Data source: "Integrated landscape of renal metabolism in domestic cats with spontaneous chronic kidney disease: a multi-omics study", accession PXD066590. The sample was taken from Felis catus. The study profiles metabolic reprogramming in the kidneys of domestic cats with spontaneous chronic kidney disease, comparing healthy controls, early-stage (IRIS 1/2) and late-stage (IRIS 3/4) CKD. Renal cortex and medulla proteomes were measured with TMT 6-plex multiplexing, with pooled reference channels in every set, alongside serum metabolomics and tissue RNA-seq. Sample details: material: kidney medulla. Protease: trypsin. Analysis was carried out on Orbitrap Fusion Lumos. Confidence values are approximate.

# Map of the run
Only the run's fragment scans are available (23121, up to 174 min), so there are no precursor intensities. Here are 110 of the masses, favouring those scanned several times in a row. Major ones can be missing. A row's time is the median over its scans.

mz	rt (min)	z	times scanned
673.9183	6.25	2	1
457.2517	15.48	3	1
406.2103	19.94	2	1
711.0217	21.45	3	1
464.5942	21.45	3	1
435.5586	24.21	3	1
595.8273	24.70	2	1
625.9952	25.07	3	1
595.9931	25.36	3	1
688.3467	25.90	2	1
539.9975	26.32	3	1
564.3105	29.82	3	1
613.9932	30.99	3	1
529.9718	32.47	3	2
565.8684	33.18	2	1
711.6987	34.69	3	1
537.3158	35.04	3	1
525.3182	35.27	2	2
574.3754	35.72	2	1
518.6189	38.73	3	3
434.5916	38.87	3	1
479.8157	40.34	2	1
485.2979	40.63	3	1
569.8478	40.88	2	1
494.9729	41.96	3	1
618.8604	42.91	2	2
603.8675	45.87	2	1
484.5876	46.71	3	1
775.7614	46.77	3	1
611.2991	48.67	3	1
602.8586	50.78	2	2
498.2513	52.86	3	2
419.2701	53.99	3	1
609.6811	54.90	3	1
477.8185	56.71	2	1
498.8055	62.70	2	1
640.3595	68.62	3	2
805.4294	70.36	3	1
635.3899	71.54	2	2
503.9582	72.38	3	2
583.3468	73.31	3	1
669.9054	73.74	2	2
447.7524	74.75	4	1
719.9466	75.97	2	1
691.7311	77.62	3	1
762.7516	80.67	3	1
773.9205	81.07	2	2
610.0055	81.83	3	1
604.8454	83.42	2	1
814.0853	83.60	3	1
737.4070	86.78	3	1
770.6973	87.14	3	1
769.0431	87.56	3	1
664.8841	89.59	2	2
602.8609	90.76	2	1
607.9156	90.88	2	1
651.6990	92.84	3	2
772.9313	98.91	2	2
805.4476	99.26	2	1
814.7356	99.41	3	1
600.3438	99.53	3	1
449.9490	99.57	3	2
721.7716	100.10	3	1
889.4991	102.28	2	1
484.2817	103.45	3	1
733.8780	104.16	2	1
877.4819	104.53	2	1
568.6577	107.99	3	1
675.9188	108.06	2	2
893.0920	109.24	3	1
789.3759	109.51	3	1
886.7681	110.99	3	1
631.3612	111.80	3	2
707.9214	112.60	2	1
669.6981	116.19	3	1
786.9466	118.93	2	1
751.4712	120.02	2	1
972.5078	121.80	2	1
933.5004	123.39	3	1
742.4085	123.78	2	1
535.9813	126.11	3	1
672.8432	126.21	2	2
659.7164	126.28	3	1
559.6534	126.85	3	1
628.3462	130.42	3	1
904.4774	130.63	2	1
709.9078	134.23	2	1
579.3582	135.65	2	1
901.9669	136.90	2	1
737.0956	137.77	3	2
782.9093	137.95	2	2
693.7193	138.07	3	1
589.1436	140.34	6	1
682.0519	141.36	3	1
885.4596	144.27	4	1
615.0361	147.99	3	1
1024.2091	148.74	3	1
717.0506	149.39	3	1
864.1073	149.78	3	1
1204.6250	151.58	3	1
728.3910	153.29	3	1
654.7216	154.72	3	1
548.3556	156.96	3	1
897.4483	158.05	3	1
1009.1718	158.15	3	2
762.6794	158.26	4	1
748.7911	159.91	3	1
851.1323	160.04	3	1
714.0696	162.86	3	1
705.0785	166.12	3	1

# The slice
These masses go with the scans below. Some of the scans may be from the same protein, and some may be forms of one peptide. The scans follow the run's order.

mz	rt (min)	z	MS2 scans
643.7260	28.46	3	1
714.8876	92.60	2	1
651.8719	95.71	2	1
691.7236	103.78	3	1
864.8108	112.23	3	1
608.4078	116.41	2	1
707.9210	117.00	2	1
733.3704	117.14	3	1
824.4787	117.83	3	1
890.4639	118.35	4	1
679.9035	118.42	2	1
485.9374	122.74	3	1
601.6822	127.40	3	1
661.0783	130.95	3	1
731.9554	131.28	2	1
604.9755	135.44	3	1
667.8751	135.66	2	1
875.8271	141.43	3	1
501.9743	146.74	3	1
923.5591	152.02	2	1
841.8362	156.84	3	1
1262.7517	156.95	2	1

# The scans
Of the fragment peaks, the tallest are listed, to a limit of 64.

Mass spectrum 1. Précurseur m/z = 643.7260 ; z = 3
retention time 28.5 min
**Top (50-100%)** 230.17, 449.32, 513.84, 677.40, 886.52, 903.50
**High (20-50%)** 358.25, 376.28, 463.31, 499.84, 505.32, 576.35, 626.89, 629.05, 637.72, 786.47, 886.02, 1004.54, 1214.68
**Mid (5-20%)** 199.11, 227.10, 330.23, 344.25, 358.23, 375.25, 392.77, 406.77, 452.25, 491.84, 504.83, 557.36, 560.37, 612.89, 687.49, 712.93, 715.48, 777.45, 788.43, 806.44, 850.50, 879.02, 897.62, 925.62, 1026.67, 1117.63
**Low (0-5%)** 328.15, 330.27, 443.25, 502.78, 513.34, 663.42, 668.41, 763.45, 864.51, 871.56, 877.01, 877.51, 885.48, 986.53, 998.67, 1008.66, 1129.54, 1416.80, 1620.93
Fragment ions: 376.28 is y1+ +K(tmt); 505.32 is y2+ +E; 576.35 is y3+ +A; 677.40 is y4+ +T; 806.44 is y5+ +E; 903.50 is y6+ +P; 452.25 is y6++; 1004.54 is y7+ +T; 502.78 is y7++; 1117.63 is y8+ +I; 1214.68 is y9+ +P; 786.47 is y10++ +K(tmt); 358.23 is b1+ +(tmt)-Q; 715.48 is b2+ +K(tmt); 358.25 is b2++; 406.77 is b3++ +P; 925.62 is b4+ +I; 463.31 is b4++; 1026.67 is b5+ +T; 513.84 is b5++; 626.89 is b7++ +PE; 712.93 is b9++ +TA; 777.45 is b10++ +E; 788.43 is y5-H2O+; 885.48 is y6-H2O+; 443.25 is y6-H2O++; 986.53 is y7-H2O+; 1008.66 is b5-H2O+; 504.83 is b5-H2O++; 668.41 is b8-H2O++; 330.23 is a1+; 687.49 is a2+; 897.62 is a4+; 998.67 is a5+; 637.72 is prec-H2O+++; 199.11 is int. TP; 227.10 is int. PE; 328.15 is int. TPE; 230.17 is cleaved tag
Call: (tmt)-QK(tmt)PITPETAEK(tmt)
How sure: secure, 99%
Could also be: none
Protein: Cell division control protein 42 homolog (CDC42, A0ABI8AKJ9)

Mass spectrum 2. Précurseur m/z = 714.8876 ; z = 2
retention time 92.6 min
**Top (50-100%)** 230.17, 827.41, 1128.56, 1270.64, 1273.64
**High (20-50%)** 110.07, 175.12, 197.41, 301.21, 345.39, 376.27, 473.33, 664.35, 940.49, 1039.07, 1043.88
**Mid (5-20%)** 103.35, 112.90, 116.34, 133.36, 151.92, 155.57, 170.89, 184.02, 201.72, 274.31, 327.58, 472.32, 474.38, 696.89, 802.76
Fragment ions: 175.12 is y1+ +R; 1128.56 is y10+; 301.21 is b1+ +(tmt)-A; 664.35 is b4+ +YAE; 827.41 is b5+ +Y; 940.49 is b6+ +L; 230.17 is cleaved tag
Call: (tmt)-AYAEYLGGSLR
How sure: secure, 99%
Could also be: none
Protein: Protein-serine/threonine kinase (BCKDK, A0ABI7XQ68)

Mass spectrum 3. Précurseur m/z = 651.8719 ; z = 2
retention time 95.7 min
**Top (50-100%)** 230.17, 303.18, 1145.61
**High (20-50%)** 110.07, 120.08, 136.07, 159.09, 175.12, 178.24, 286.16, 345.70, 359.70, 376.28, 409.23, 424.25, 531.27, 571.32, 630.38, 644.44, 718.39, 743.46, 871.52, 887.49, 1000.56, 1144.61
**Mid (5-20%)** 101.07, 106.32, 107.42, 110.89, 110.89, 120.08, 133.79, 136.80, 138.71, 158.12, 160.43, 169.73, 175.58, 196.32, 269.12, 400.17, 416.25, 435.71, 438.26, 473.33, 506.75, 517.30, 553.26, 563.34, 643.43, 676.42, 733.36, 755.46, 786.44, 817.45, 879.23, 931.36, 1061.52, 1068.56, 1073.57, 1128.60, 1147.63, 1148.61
Fragment ions: 175.12 is y1+ +R; 303.18 is y2+ +Q; 786.44 is y6+; 887.49 is y7+ +T; 416.25 is b1+ +(tmt)-W; 517.30 is b2+ +T; 630.38 is b3+ +L; 743.46 is b4+ +L; 871.52 is b5+ +Q; 1000.56 is b6+ +E; 101.07 is immonium Q; 159.09 is immonium W; 230.17 is cleaved tag
Call: (tmt)-WTLLQEQR
How sure: secure, 99%
Could also be: none
Protein: Keratin, type II cytoskeletal 7 (KRT7, A0ABI8AL73) (or a close relative)

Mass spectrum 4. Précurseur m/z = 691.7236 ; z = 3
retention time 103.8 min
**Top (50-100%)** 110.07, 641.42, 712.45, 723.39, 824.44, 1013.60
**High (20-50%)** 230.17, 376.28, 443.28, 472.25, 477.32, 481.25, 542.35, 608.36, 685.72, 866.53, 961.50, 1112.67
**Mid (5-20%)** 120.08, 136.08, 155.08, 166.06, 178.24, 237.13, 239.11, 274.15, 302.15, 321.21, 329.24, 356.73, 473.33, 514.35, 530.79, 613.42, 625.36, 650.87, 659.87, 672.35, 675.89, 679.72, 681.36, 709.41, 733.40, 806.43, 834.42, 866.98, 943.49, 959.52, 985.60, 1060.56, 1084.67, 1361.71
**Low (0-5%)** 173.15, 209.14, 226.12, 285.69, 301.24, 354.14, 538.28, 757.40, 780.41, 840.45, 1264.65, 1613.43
Fragment ions: 376.28 is y1+ +K(tmt); 477.32 is y2+ +T; 608.36 is y3+ +M; 723.39 is y4+ +D; 824.44 is y5+ +T; 961.50 is y6+ +H; 481.25 is y6++; 1060.56 is y7+ +V; 1264.65 is y9+ +GF; 1361.71 is y10+ +P; 681.36 is y10++; 329.24 is b1+ +(tmt)-V; 443.28 is b2+ +N; 542.35 is b3+ +V; 641.42 is b4+ +V; 712.45 is b5+ +A; 866.53 is b7+ +PG; 1013.60 is b8+ +F; 1112.67 is b9+ +V; 625.36 is b10++ +H; 675.89 is b11++ +T; 733.40 is b12++ +D; 806.43 is y5-H2O+; 943.49 is y6-H2O+; 472.25 is y6-H2O++; 672.35 is y10-H2O++; 757.40 is y12-H2O++; 301.24 is a1+; 514.35 is a3+; 613.42 is a4+; 985.60 is a8+; 1084.67 is a9+; 685.72 is prec-H2O+++; 155.08 is int. PG; 209.14 is int. VH-CO; 226.12 is int. APG; 237.13 is int. VH; 239.11 is int. HT; 302.15 is int. PGF; 354.14 is int. HTD; 538.28 is int. PGFVH; 110.07 is immonium H; 120.08 is immonium F; 230.17 is cleaved tag
Call: (tmt)-VNVVAPGFVHTDMTK(tmt)
How sure: secure, 99%
Could also be: none
Protein: 3-ketoacyl-[acyl-carrier-protein] reductase beta subunit (CBR4, A0ABI7WR61)

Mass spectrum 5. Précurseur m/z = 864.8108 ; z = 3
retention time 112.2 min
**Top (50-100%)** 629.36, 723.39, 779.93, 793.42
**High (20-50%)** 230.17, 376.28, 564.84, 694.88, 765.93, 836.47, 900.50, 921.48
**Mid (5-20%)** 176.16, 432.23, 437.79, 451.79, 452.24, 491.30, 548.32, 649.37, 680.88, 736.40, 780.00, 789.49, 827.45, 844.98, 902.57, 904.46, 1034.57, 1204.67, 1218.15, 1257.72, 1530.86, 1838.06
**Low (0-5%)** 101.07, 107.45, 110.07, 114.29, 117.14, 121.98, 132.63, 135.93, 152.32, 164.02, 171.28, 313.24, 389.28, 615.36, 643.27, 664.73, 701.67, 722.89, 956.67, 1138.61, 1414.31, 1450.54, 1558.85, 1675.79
Fragment ions: 376.28 is y1+ +K(tmt); 491.30 is y2+ +D; 548.32 is y3+ +G; 649.37 is y4+ +T; 736.40 is y5+ +S; 793.42 is y6+ +G; 921.48 is y7+ +Q; 1034.57 is y8+ +L; 1204.67 is y10+ +GL; 1138.61 is y17++; 432.23 is b2+ +(tmt)-SD; 789.49 is b3+ +K(tmt); 902.57 is b4+ +L; 451.79 is b4++; 564.84 is b6++ +PE; 1257.72 is b7+ +E; 629.36 is b7++; 694.88 is b8++ +M; 723.39 is b9++ +G; 1558.85 is b10+ +L; 779.93 is b10++; 836.47 is b11++ +L; 900.50 is b12++ +Q; 904.46 is y7-NH3+; 452.24 is y7-H2O++; 1530.86 is a10+; 101.07 is immonium Q; 230.17 is cleaved tag
Call: (tmt)-SDK(tmt)LPEEMGLLQGSTGDK(tmt)
How sure: secure, 99%
Could also be: none
Protein: Melanoma cell adhesion molecule (MCAM, A0ABI7YRR8)

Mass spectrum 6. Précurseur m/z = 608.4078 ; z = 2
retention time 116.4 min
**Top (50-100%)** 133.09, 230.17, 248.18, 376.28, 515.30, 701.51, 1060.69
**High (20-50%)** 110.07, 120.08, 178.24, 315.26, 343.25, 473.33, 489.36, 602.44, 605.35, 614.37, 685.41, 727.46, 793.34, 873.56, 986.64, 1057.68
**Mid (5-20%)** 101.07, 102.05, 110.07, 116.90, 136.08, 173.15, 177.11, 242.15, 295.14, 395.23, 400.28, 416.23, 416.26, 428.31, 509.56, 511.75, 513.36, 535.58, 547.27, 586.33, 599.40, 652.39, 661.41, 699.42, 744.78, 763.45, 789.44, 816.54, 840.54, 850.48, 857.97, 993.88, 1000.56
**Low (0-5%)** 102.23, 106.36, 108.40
Fragment ions: 376.28 is y1+ +K(tmt); 489.36 is y2+ +L; 602.44 is y3+ +L; 701.51 is y4+ +V; 816.54 is y5+ +D; 873.56 is y6+ +G; 343.25 is b1+ +(tmt)-I; 400.28 is b2+ +G; 515.30 is b3+ +D; 614.37 is b4+ +V; 727.46 is b5+ +L; 840.54 is b6+ +L; 315.26 is a1+; 599.40 is prec-H2O++; 230.17 is cleaved tag
Call: (tmt)-IGDVLLK(tmt)
How sure: uncertain, 50%
Could also be: (tmt)-IGDVILK(tmt) (uncertain, 50%)
Protein: FERM, ARHGEF and pleckstrin domain-containing protein 1 (FARP1, A0ABI7YJ78)

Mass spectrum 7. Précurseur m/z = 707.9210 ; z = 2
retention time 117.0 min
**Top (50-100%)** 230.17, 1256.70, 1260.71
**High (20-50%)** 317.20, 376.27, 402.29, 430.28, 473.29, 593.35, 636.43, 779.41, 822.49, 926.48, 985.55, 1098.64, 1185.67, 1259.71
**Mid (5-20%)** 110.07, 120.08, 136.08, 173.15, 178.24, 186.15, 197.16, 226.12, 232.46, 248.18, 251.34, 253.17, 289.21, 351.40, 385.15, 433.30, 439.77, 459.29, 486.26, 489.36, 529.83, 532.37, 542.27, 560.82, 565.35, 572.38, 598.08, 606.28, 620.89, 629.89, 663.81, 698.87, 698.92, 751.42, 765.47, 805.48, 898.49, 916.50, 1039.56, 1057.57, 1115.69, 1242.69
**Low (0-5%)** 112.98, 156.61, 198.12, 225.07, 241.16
Fragment ions: 376.27 is y1+ +K(tmt); 489.36 is y2+ +L; 636.43 is y3+ +F; 765.47 is y4+ +E; 822.49 is y5+ +G; 985.55 is y6+ +Y; 1098.64 is y7+ +I; 317.20 is b1+ +(tmt)-S; 430.28 is b2+ +I; 593.35 is b3+ +Y; 779.41 is b5+ +GE; 926.48 is b6+ +F; 1039.56 is b7+ +L; 289.21 is a1+; 402.29 is a2+; 565.35 is a3+; 751.42 is a5+; 898.49 is a6+; 120.08 is immonium F; 136.08 is immonium Y; 230.17 is cleaved tag
Call: (tmt)-SIYGEFLK(tmt)
How sure: secure, 99%
Could also be: none
Protein: Aldehyde dehydrogenase domain-containing protein (ALDH8A1, A0ABI7X8L8)

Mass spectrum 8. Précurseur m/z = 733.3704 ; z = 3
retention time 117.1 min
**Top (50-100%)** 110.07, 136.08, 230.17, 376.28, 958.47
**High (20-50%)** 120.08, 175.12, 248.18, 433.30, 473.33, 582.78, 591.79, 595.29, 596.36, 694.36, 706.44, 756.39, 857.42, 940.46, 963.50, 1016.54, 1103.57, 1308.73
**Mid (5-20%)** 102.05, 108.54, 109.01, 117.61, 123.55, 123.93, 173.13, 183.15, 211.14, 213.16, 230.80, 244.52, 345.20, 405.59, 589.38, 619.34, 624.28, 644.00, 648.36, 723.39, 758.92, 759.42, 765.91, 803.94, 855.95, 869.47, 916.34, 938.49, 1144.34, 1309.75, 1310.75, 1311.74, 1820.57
Fragment ions: 376.28 is y1+ +K(tmt); 433.30 is y2+ +G; 596.36 is y3+ +Y; 756.39 is y4+ +C(cam); 869.47 is y5+ +L; 1016.54 is y6+ +F; 1103.57 is y7+ +S; 345.20 is b1+ +(tmt)-D; 595.29 is b3+ +YS; 694.36 is b4+ +V; 857.42 is b5+ +Y; 958.47 is b6+ +T; 591.79 is b8++ +HS; 940.46 is b6-H2O+; 582.78 is b8-H2O++; 110.07 is immonium H; 120.08 is immonium F; 136.08 is immonium Y; 230.17 is cleaved tag
Call: (tmt)-DYSVYTHSFLC(cam)YGK(tmt)
How sure: secure, 99%
Could also be: none
Protein: Ectonucleoside triphosphate diphosphohydrolase 1 (ENTPD1, A0ABI7WXF9)

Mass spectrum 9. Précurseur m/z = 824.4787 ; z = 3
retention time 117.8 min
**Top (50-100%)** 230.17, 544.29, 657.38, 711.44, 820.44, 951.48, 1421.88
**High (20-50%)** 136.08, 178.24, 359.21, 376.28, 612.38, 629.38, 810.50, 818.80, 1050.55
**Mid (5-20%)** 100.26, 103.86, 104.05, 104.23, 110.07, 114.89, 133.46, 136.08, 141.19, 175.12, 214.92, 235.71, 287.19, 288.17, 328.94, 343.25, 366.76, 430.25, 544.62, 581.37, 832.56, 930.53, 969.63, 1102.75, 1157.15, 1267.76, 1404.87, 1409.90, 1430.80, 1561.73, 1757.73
Fragment ions: 175.12 is y1+ +R; 612.38 is y5+; 969.63 is y6+ +K(tmt); 1421.88 is y10+; 711.44 is y10++; 359.21 is b1+ +(tmt)-E; 430.25 is b2+ +A; 544.29 is b3+ +N; 657.38 is b4+ +I; 820.44 is b5+ +Y; 951.48 is b6+ +M; 1050.55 is b7+ +V; 930.53 is b12++; 629.38 is a4+; 818.80 is prec-NH3+++; 810.50 is int. PQNIK(tmt); 104.05 is immonium M; 136.08 is immonium Y; 230.17 is cleaved tag
Call: (tmt)-EANIYMVPQNIK(tmt)PVLQR
How sure: secure, 99%
Could also be: none
Protein: C2 domain-containing protein (DYSF, A0ABI7XT33)

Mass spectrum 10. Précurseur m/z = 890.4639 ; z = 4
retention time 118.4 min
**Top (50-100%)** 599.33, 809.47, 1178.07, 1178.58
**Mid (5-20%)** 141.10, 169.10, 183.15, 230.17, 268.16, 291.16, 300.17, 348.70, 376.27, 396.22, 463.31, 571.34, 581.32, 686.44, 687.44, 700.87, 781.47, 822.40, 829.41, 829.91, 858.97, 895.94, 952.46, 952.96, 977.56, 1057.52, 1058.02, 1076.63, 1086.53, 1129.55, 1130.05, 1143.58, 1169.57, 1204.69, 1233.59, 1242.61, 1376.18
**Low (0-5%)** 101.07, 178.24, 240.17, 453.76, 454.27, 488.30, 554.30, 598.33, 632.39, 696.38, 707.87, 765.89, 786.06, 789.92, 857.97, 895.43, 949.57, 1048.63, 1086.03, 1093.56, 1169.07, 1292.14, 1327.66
Fragment ions: 376.27 is y1+ +K(tmt); 463.31 is y2+ +S; 1143.58 is y8+; 700.87 is y10++ +TR; 829.91 is y12++ +EE; 895.43 is y13++ +M; 952.46 is y14++ +N; 1057.52 is y16++ +PI; 1086.03 is y17++ +G; 1129.55 is y18++ +S; 1178.07 is y19++ +P; 599.33 is b4+; 696.38 is b5+ +P; 809.47 is b6+ +L; 977.56 is b8+ +PA; 1076.63 is b9+ +V; 1204.69 is b10+ +Q; 1169.07 is y19-H2O++; 1169.57 is y19-NH3++; 1233.59 is y20-NH3++; 581.32 is b4-H2O+; 571.34 is a4+; 781.47 is a6+; 949.57 is a8+; 1048.63 is a9+; 141.10 is int. PA-CO; 169.10 is int. PA; 268.16 is int. PAV; 396.22 is int. PAVQ; 101.07 is immonium Q; 230.17 is cleaved tag; 895.94 is y13++ iso1; 952.96 is y14++ iso1; 1058.02 is y16++ iso1; 1130.05 is y18++ iso1; 1178.58 is y19++ iso1
Call: (tmt)-GPSQPLPAVQPSGPINMEETRPEGSYFSK(tmt)
How sure: secure, 99%
Could also be: none
Protein: A-kinase anchor protein 2 C-terminal domain-containing protein (PALM2AKAP2, A0ABI7WIE6)

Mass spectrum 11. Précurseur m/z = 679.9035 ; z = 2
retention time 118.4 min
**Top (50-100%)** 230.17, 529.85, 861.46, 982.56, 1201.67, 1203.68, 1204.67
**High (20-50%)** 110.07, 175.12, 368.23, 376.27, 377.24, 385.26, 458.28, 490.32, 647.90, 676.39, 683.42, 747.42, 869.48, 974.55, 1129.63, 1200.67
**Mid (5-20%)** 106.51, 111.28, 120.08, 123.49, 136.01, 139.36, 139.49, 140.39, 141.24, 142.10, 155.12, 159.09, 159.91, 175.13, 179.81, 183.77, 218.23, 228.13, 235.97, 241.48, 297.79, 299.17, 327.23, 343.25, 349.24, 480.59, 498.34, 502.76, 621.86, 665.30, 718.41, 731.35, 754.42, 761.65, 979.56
Fragment ions: 175.12 is y1+ +R; 385.26 is y3+ +PL; 498.34 is y4+ +I; 683.42 is y6+ +AN; 869.48 is y8+ +GE; 982.56 is y9+ +L; 377.24 is b1+ +(tmt)-F; 490.32 is b2+ +L; 676.39 is b4+ +GE; 747.42 is b5+ +A; 861.46 is b6+ +N; 974.55 is b7+ +I; 368.23 is y3-NH3+; 349.24 is a1+; 299.17 is int. ANI; 120.08 is immonium F; 230.17 is cleaved tag
Call: (tmt)-FLGEANIPLR
How sure: secure, 99%
Could also be: none
Protein: C2 domain-containing protein (DYSF, A0ABI7XT33)

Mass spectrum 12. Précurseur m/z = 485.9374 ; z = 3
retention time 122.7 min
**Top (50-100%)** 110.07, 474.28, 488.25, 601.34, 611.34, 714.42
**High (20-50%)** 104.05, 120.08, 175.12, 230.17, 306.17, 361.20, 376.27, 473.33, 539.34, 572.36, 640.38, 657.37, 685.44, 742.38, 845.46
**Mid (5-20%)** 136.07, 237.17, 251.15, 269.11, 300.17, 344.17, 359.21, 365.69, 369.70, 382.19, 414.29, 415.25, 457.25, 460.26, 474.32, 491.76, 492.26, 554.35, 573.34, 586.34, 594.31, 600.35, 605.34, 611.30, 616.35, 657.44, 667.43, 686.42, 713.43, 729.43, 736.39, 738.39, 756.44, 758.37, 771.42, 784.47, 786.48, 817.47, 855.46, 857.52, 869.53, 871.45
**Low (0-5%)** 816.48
Fragment ions: 175.12 is y1+ +R; 361.20 is y2+ +W; 474.28 is y3+ +L; 611.34 is y4+ +H; 306.17 is y4++; 742.38 is y5+ +M; 855.46 is y6+ +L; 359.21 is b1+ +(tmt)-E; 488.25 is b2+ +E; 601.34 is b3+ +I; 714.42 is b4+ +L; 845.46 is b5+ +M; 491.76 is b6++ +H; 344.17 is y2-NH3+; 457.25 is y3-NH3+; 594.31 is y4-NH3+; 460.26 is a2+; 573.34 is a3+; 686.42 is a4+; 817.47 is a5+; 251.15 is int. HL; 269.11 is int. MH; 300.17 is int. LW; 382.19 is int. LMH; 104.05 is immonium M; 110.07 is immonium H; 230.17 is cleaved tag
Call: (tmt)-EEILMHLWR
How sure: secure, 99%
Could also be: none
Protein: Peptidase M20 dimerisation domain-containing protein (CNDP1, A0ABI7X6R9)

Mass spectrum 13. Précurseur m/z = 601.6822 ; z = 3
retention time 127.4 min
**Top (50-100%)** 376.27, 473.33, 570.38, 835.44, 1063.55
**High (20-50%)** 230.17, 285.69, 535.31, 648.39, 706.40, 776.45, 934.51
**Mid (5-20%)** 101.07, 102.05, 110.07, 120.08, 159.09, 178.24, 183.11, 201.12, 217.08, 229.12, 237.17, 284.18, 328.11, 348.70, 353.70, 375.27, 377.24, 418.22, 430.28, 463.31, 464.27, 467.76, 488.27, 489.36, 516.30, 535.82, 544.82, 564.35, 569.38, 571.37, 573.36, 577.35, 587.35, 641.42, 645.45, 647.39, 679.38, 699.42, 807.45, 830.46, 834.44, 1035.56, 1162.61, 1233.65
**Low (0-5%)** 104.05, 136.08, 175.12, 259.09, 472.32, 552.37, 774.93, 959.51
Fragment ions: 376.27 is y1+ +K(tmt); 473.33 is y2+ +P; 237.17 is y2++; 570.38 is y3+ +P; 285.69 is y3++; 641.42 is y4+ +A; 377.24 is b1+ +(tmt)-F; 464.27 is b2+ +S; 577.35 is b3+ +I; 706.40 is b4+ +E; 835.44 is b5+ +E; 934.51 is b6+ +V; 1063.55 is b7+ +E; 1162.61 is b8+ +V; 1233.65 is b9+ +A; 552.37 is y3-H2O+; 807.45 is a5+; 1035.56 is a7+; 183.11 is int. SI-H2O; 201.12 is int. SI; 229.12 is int. EV; 259.09 is int. EE; 102.05 is immonium E; 120.08 is immonium F; 230.17 is cleaved tag
Call: (tmt)-FSIEEVEVAPPK(tmt)
How sure: secure, 99%
Could also be: none
Protein: alcohol dehydrogenase (ADH1C, A0ABI7ZWV5)

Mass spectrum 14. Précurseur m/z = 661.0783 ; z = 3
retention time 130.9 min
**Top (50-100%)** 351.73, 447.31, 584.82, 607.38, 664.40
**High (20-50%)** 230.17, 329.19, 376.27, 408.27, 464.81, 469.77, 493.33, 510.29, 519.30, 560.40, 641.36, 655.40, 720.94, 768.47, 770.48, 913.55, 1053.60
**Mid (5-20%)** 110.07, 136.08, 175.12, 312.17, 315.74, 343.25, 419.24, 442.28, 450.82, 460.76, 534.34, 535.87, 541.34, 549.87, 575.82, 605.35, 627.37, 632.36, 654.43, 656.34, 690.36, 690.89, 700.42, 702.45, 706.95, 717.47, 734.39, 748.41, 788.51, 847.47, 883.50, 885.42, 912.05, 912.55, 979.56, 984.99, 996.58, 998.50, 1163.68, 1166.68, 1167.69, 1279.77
Fragment ions: 175.12 is y1+ +R; 329.19 is y3+ +PG; 442.28 is y4+ +I; 541.34 is y5+ +V; 654.43 is y6+ +L; 768.47 is y7+ +N; 883.50 is y8+ +D; 996.58 is y9+ +I; 1053.60 is y10+ +G; 1166.68 is y11+ +I; 1279.77 is y12+ +L; 702.45 is b2+ +(tmt)-K(tmt)D; 351.73 is b2++; 408.27 is b3++ +L; 464.81 is b4++ +I; 493.33 is b5++ +G; 549.87 is b6++ +I; 607.38 is b7++ +D; 664.40 is b8++ +N; 720.94 is b9++ +L; 770.48 is b10++ +V; 312.17 is y3-NH3+; 979.56 is y9-NH3+; 655.40 is prec-NH3+++; 230.17 is cleaved tag
Call: (tmt)-K(tmt)DLIGIDNLVIPGR
How sure: secure, 99%
Could also be: none
Protein: FERM, ARHGEF and pleckstrin domain-containing protein 1 (FARP1, A0ABI7YJ78)

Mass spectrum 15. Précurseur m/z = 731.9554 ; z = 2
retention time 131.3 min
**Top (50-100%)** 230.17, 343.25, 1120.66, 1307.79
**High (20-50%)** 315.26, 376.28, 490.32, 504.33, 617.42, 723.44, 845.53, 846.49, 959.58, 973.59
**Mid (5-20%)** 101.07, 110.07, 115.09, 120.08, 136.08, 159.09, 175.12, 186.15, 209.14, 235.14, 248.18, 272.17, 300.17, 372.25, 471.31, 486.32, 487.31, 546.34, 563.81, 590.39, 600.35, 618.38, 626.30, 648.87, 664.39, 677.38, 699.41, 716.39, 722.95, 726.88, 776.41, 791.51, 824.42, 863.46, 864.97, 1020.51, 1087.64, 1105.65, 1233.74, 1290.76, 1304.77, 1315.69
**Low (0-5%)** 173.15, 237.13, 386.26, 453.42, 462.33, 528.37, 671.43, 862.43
Fragment ions: 376.28 is y1+ +K(tmt); 504.33 is y2+ +Q; 617.42 is y3+ +I; 845.53 is y5+ +DI; 973.59 is y6+ +Q; 1120.66 is y7+ +F; 343.25 is b1+ +(tmt)-I; 490.32 is b2+ +F; 618.38 is b3+ +Q; 846.49 is b5+ +DI; 959.58 is b6+ +I; 1087.64 is b7+ +Q; 486.32 is y2-H2O+; 487.31 is y2-NH3+; 315.26 is a1+; 462.33 is a2+; 590.39 is a3+; 722.95 is prec-H2O++; 723.44 is prec-NH3++; 101.07 is immonium Q; 120.08 is immonium F; 230.17 is cleaved tag
Call: (tmt)-IFQDIIQK(tmt)
How sure: secure, 99%
Could also be: none
Protein: Peptidase M20 dimerisation domain-containing protein (CNDP1, A0ABI7X6R9)

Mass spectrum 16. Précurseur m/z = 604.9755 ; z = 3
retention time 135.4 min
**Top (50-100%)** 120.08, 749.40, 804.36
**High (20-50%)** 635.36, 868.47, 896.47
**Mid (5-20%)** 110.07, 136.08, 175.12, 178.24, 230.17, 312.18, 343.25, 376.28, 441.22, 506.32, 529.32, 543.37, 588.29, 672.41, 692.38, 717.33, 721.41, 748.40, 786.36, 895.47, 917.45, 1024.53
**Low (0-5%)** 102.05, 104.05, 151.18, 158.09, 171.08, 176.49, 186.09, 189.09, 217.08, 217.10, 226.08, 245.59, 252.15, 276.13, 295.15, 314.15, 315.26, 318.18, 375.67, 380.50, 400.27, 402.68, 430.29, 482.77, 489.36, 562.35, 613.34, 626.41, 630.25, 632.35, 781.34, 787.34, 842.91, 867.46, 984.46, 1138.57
Fragment ions: 175.12 is y1+ +R; 312.18 is y2+ +H; 441.22 is y3+ +E; 588.29 is y4+ +F; 717.33 is y5+ +E; 804.36 is y6+ +S; 402.68 is y6++; 917.45 is y7+ +I; 343.25 is b1+ +(tmt)-L; 506.32 is b2+ +Y; 635.36 is b3+ +E; 749.40 is b4+ +N; 896.47 is b5+ +F; 158.09 is y1-NH3+; 295.15 is y2-NH3+; 786.36 is y6-H2O+; 787.34 is y6-NH3+; 315.26 is a1+; 721.41 is a4+; 868.47 is a5+; 189.09 is int. SE-CO; 217.08 is int. SE; 102.05 is immonium E; 110.07 is immonium H; 120.08 is immonium F; 136.08 is immonium Y; 230.17 is cleaved tag
Call: (tmt)-LYENFISEFEHR
How sure: secure, 99%
Could also be: none
Protein: 26S proteasome non-ATPase regulatory subunit 13 (PSMD13, A0ABI7W4U7)

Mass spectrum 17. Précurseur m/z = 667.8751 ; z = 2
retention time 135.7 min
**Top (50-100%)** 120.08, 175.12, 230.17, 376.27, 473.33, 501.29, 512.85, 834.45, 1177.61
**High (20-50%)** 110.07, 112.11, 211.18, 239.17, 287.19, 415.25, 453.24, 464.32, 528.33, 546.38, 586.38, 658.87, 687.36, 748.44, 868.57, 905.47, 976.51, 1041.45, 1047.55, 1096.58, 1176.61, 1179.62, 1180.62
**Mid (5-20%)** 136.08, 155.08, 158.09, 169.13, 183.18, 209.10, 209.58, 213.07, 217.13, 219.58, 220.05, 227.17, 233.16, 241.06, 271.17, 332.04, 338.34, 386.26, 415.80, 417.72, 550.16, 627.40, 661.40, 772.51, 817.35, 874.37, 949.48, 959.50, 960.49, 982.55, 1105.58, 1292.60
Fragment ions: 175.12 is y1+ +R; 834.45 is y7+; 949.48 is y8+ +D; 287.19 is b1+ +(tmt)-G; 386.26 is b2+ +V; 501.29 is b3+ +D; 687.36 is b4+ +W; 905.47 is b6+ +FA; 976.51 is b7+ +A; 1047.55 is b8+ +A; 158.09 is y1-NH3+; 271.17 is y2-NH3+; 658.87 is prec-H2O++; 120.08 is immonium F; 230.17 is cleaved tag
Call: (tmt)-GVDWFAAAIR
How sure: secure, 99%
Could also be: none
Protein: Major facilitator superfamily (MFS) profile domain-containing protein (A0ABI7ZSW6)

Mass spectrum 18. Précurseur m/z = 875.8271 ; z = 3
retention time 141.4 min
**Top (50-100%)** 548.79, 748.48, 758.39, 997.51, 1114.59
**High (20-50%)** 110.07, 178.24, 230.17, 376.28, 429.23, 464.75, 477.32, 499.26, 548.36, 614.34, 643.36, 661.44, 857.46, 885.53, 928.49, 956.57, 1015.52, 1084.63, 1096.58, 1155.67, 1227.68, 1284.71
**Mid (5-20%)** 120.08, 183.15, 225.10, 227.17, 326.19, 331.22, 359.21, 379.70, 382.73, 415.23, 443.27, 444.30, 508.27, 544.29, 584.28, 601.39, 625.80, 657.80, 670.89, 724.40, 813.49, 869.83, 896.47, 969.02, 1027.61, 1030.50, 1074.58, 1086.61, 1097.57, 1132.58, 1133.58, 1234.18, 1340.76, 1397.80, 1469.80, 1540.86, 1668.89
Fragment ions: 376.28 is y1+ +K(tmt); 477.32 is y2+ +T; 548.36 is y3+ +A; 661.44 is y4+ +L; 748.48 is y5+ +S; 885.53 is y6+ +H; 443.27 is y6++; 956.57 is y7+ +A; 1027.61 is y8+ +A; 1084.63 is y9+ +G; 1155.67 is y10+ +A; 1284.71 is y11+ +E; 1397.80 is y12+ +L; 359.21 is b1+ +(tmt)-E; 544.29 is b3+ +GQ; 643.36 is b4+ +V; 758.39 is b5+ +D; 857.46 is b6+ +V; 928.49 is b7+ +A; 1015.52 is b8+ +S; 1114.59 is b9+ +V; 1227.68 is b10+ +L; 1340.76 is b11+ +L; 1469.80 is b12+ +E; 1668.89 is b15+ +AGA; 1074.58 is b20++; 997.51 is b8-H2O+; 1096.58 is b9-H2O+; 1097.57 is b9-NH3+; 331.22 is a1+; 225.10 is int. HS; 227.17 is int. LL; 110.07 is immonium H; 230.17 is cleaved tag
Call: (tmt)-EGQVDVASVLLEAGAAHSLATK(tmt) selected as M+1
How sure: probable, 90%
Could also be: none
Protein: Ankyrin 2 (ANK2, A0ABI7YAW4)

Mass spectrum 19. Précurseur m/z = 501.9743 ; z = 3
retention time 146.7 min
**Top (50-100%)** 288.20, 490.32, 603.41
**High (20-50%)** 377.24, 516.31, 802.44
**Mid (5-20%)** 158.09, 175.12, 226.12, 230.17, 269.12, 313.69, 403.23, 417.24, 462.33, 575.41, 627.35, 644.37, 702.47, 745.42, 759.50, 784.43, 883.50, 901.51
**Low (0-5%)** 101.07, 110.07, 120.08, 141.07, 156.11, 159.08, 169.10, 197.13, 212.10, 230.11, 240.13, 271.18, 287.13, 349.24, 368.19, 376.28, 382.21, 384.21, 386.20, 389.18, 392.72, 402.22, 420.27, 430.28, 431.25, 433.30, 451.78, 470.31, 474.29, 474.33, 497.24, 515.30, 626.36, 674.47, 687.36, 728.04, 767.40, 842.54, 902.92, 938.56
Fragment ions: 175.12 is y1+ +R; 288.20 is y2+ +L; 403.23 is y3+ +D; 516.31 is y4+ +I; 644.37 is y5+ +Q; 745.42 is y6+ +T; 802.44 is y7+ +G; 901.51 is y8+ +V; 377.24 is b1+ +(tmt)-F; 490.32 is b2+ +L; 603.41 is b3+ +L; 702.47 is b4+ +V; 759.50 is b5+ +G; 158.09 is y1-NH3+; 271.18 is y2-NH3+; 386.20 is y3-NH3+; 626.36 is y5-H2O+; 627.35 is y5-NH3+; 313.69 is y5-H2O++; 784.43 is y7-H2O+; 392.72 is y7-H2O++; 883.50 is y8-H2O+; 842.54 is b6-H2O+; 349.24 is a1+; 462.33 is a2+; 575.41 is a3+; 674.47 is a4+; 141.07 is int. GT-H2O; 159.08 is int. GT; 212.10 is int. TQ-H2O; 230.11 is int. TQ; 269.12 is int. GTQ-H2O; 287.13 is int. GTQ; 101.07 is immonium Q; 120.08 is immonium F; 230.17 is cleaved tag
Call: (tmt)-FLLVGTQIDLR
How sure: secure, 99%
Could also be: none
Protein: Cell division control protein 42 homolog (CDC42, A0ABI8AKJ9)

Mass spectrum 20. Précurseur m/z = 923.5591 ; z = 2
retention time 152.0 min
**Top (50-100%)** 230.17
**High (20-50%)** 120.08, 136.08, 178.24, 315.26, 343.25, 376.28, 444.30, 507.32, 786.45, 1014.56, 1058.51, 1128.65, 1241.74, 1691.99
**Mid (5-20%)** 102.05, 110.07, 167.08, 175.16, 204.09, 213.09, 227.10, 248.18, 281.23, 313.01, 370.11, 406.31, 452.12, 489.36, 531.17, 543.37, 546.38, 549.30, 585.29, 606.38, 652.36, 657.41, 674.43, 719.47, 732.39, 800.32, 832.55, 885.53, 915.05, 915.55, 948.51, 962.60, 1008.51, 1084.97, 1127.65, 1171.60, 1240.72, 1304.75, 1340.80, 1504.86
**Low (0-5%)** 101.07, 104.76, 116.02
Fragment ions: 376.28 is y1+ +K(tmt); 507.32 is y2+ +M; 606.38 is y3+ +V; 719.47 is y4+ +L; 832.55 is y5+ +L; 343.25 is b1+ +(tmt)-I; 444.30 is b2+ +T; 543.37 is b3+ +V; 657.41 is b4+ +N; 786.45 is b5+ +E; 885.53 is b6+ +V; 1014.56 is b7+ +E; 1127.65 is b8+ +L; 315.26 is a1+; 915.05 is prec-NH3++; 102.05 is immonium E; 230.17 is cleaved tag; 915.55 is prec-NH3++ iso1; 1128.65 is b8+ iso1
Call: (tmt)-ITVNEVELLVMK(tmt)
How sure: secure, 99%
Could also be: none
Protein: 26S proteasome non-ATPase regulatory subunit 13 (PSMD13, A0ABI7W4U7)

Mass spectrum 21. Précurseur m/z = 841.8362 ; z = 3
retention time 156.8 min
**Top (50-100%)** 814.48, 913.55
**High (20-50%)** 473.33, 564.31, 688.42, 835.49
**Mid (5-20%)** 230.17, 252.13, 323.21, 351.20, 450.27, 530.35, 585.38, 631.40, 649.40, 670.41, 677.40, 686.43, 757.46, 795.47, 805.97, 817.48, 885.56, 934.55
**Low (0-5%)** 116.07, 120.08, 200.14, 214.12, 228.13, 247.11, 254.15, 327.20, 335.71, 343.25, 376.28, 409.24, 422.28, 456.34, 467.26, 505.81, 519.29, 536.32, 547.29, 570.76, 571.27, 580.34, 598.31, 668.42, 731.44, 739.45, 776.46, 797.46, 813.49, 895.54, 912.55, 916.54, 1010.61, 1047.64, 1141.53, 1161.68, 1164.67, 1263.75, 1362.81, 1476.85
Fragment ions: 376.28 is y1+ +K(tmt); 473.33 is y2+ +P; 530.35 is y3+ +G; 631.40 is y4+ +T; 688.42 is y5+ +G; 835.49 is y6+ +F; 934.55 is y7+ +V; 1047.64 is y8+ +I; 1161.68 is y9+ +N; 805.97 is y14++; 343.25 is b1+ +(tmt)-L; 456.34 is b2+ +L; 585.38 is b3+ +E; 686.43 is b4+ +T; 757.46 is b5+ +A; 814.48 is b6+ +G; 913.55 is b7+ +V; 1010.61 is b8+ +P; 1164.67 is b10+ +PG; 1263.75 is b11+ +V; 1362.81 is b12+ +V; 1476.85 is b13+ +N; 670.41 is y5-H2O+; 335.71 is y5-H2O++; 817.48 is y6-H2O+; 409.24 is y6-H2O++; 916.54 is y7-H2O+; 797.46 is y14-NH3++; 668.42 is b4-H2O+; 739.45 is b5-H2O+; 895.54 is b7-H2O+; 885.56 is a7+; 200.14 is int. NI-CO; 214.12 is int. VN; 228.13 is int. NI; 252.13 is int. PPG; 254.15 is int. GVP; 327.20 is int. VNI; 351.20 is int. GVPP; 450.27 is int. PPGVV; 467.26 is int. PGVVN; 564.31 is int. PPGVVN; 580.34 is int. PGVVNI; 120.08 is immonium F; 230.17 is cleaved tag
Call: (tmt)-LLETAGVPPGVVNIVFGTGPK(tmt)
How sure: secure, 99%
Could also be: none
Protein: Aldehyde dehydrogenase domain-containing protein (ALDH8A1, A0ABI7X8L8)

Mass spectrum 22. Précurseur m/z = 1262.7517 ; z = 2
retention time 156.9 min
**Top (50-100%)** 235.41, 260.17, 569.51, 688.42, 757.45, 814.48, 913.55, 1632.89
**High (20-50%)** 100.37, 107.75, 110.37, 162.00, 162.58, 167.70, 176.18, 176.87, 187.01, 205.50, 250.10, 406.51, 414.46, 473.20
Fragment ions: 688.42 is y5+; 757.45 is b5+; 814.48 is b6+ +G; 913.55 is b7+ +V
Call: (tmt)-LLETAGVPPGVVNIVFGTGPK(tmt) selected as M+1
How sure: uncertain, 60%
Could also be: none
Protein: Aldehyde dehydrogenase domain-containing protein (ALDH8A1, A0ABI7X8L8), if the peptide is right

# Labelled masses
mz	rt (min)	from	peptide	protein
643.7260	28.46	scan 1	(tmt)-QK(tmt)PITPETAEK(tmt)	CDC42
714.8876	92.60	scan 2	(tmt)-AYAEYLGGSLR	BCKDK
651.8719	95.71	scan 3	(tmt)-WTLLQEQR	KRT7 (or a close relative)
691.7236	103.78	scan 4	(tmt)-VNVVAPGFVHTDMTK(tmt)	CBR4
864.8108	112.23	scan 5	(tmt)-SDK(tmt)LPEEMGLLQGSTGDK(tmt)	MCAM
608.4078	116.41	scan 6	(tmt)-IGDVLLK(tmt) (I or L uncertain)	FARP1
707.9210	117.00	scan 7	(tmt)-SIYGEFLK(tmt)	ALDH8A1
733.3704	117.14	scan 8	(tmt)-DYSVYTHSFLC(cam)YGK(tmt)	ENTPD1
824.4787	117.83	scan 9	(tmt)-EANIYMVPQNIK(tmt)PVLQR	DYSF
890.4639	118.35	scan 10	(tmt)-GPSQPLPAVQPSGPINMEETRPEGSYFSK(tmt)	PALM2AKAP2
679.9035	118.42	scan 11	(tmt)-FLGEANIPLR	DYSF
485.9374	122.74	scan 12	(tmt)-EEILMHLWR	CNDP1
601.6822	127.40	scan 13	(tmt)-FSIEEVEVAPPK(tmt)	ADH1C
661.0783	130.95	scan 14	(tmt)-K(tmt)DLIGIDNLVIPGR	FARP1
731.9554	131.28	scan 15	(tmt)-IFQDIIQK(tmt)	CNDP1
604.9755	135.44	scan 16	(tmt)-LYENFISEFEHR	PSMD13
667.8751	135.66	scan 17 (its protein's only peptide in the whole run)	(tmt)-GVDWFAAAIR	Major facilitator superfamily (MFS) profile domain-containing protein (A0ABI7ZSW6) (rests on one peptide)
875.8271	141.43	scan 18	(tmt)-EGQVDVASVLLEAGAAHSLATK(tmt) selected as M+1	ANK2
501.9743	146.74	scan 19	(tmt)-FLLVGTQIDLR	CDC42
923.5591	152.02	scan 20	(tmt)-ITVNEVELLVMK(tmt)	PSMD13
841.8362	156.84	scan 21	(tmt)-LLETAGVPPGVVNIVFGTGPK(tmt)	ALDH8A1
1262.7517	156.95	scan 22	(tmt)-LLETAGVPPGVVNIVFGTGPK(tmt) selected as M+1 (uncertain)	ALDH8A1, if the peptide is right

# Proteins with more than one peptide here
- Scans 1 and 19: 2 peptides of Cell division control protein 42 homolog (CDC42, A0ABI8AKJ9). These scans cover residues 110-120 and 134-144 of its 198 residues.
- Scans 6 and 14: 2 peptides of FERM, ARHGEF and pleckstrin domain-containing protein 1 (FARP1, A0ABI7YJ78). These scans cover residues 621-627 and 743-756 of its 1056 residues.
- Scans 7 and 21: 2 peptides of Aldehyde dehydrogenase domain-containing protein (ALDH8A1, A0ABI7X8L8). These scans cover residues 224-244 and 329-336 of its 518 residues. Scan 22 may belong here too.
- Scans 9 and 11: 2 peptides of C2 domain-containing protein (DYSF, A0ABI7XT33). These scans cover residues 81-90 and 1335-1351 of its 2121 residues.
- Scans 12 and 15: 2 peptides of Peptidase M20 dimerisation domain-containing protein (CNDP1, A0ABI7X6R9). These scans cover residues 339-347 and 460-467 of its 512 residues.
- Scans 16 and 20: 2 peptides of 26S proteasome non-ATPase regulatory subunit 13 (PSMD13, A0ABI7W4U7). These scans cover residues 59-70 and 302-313 of its 376 residues.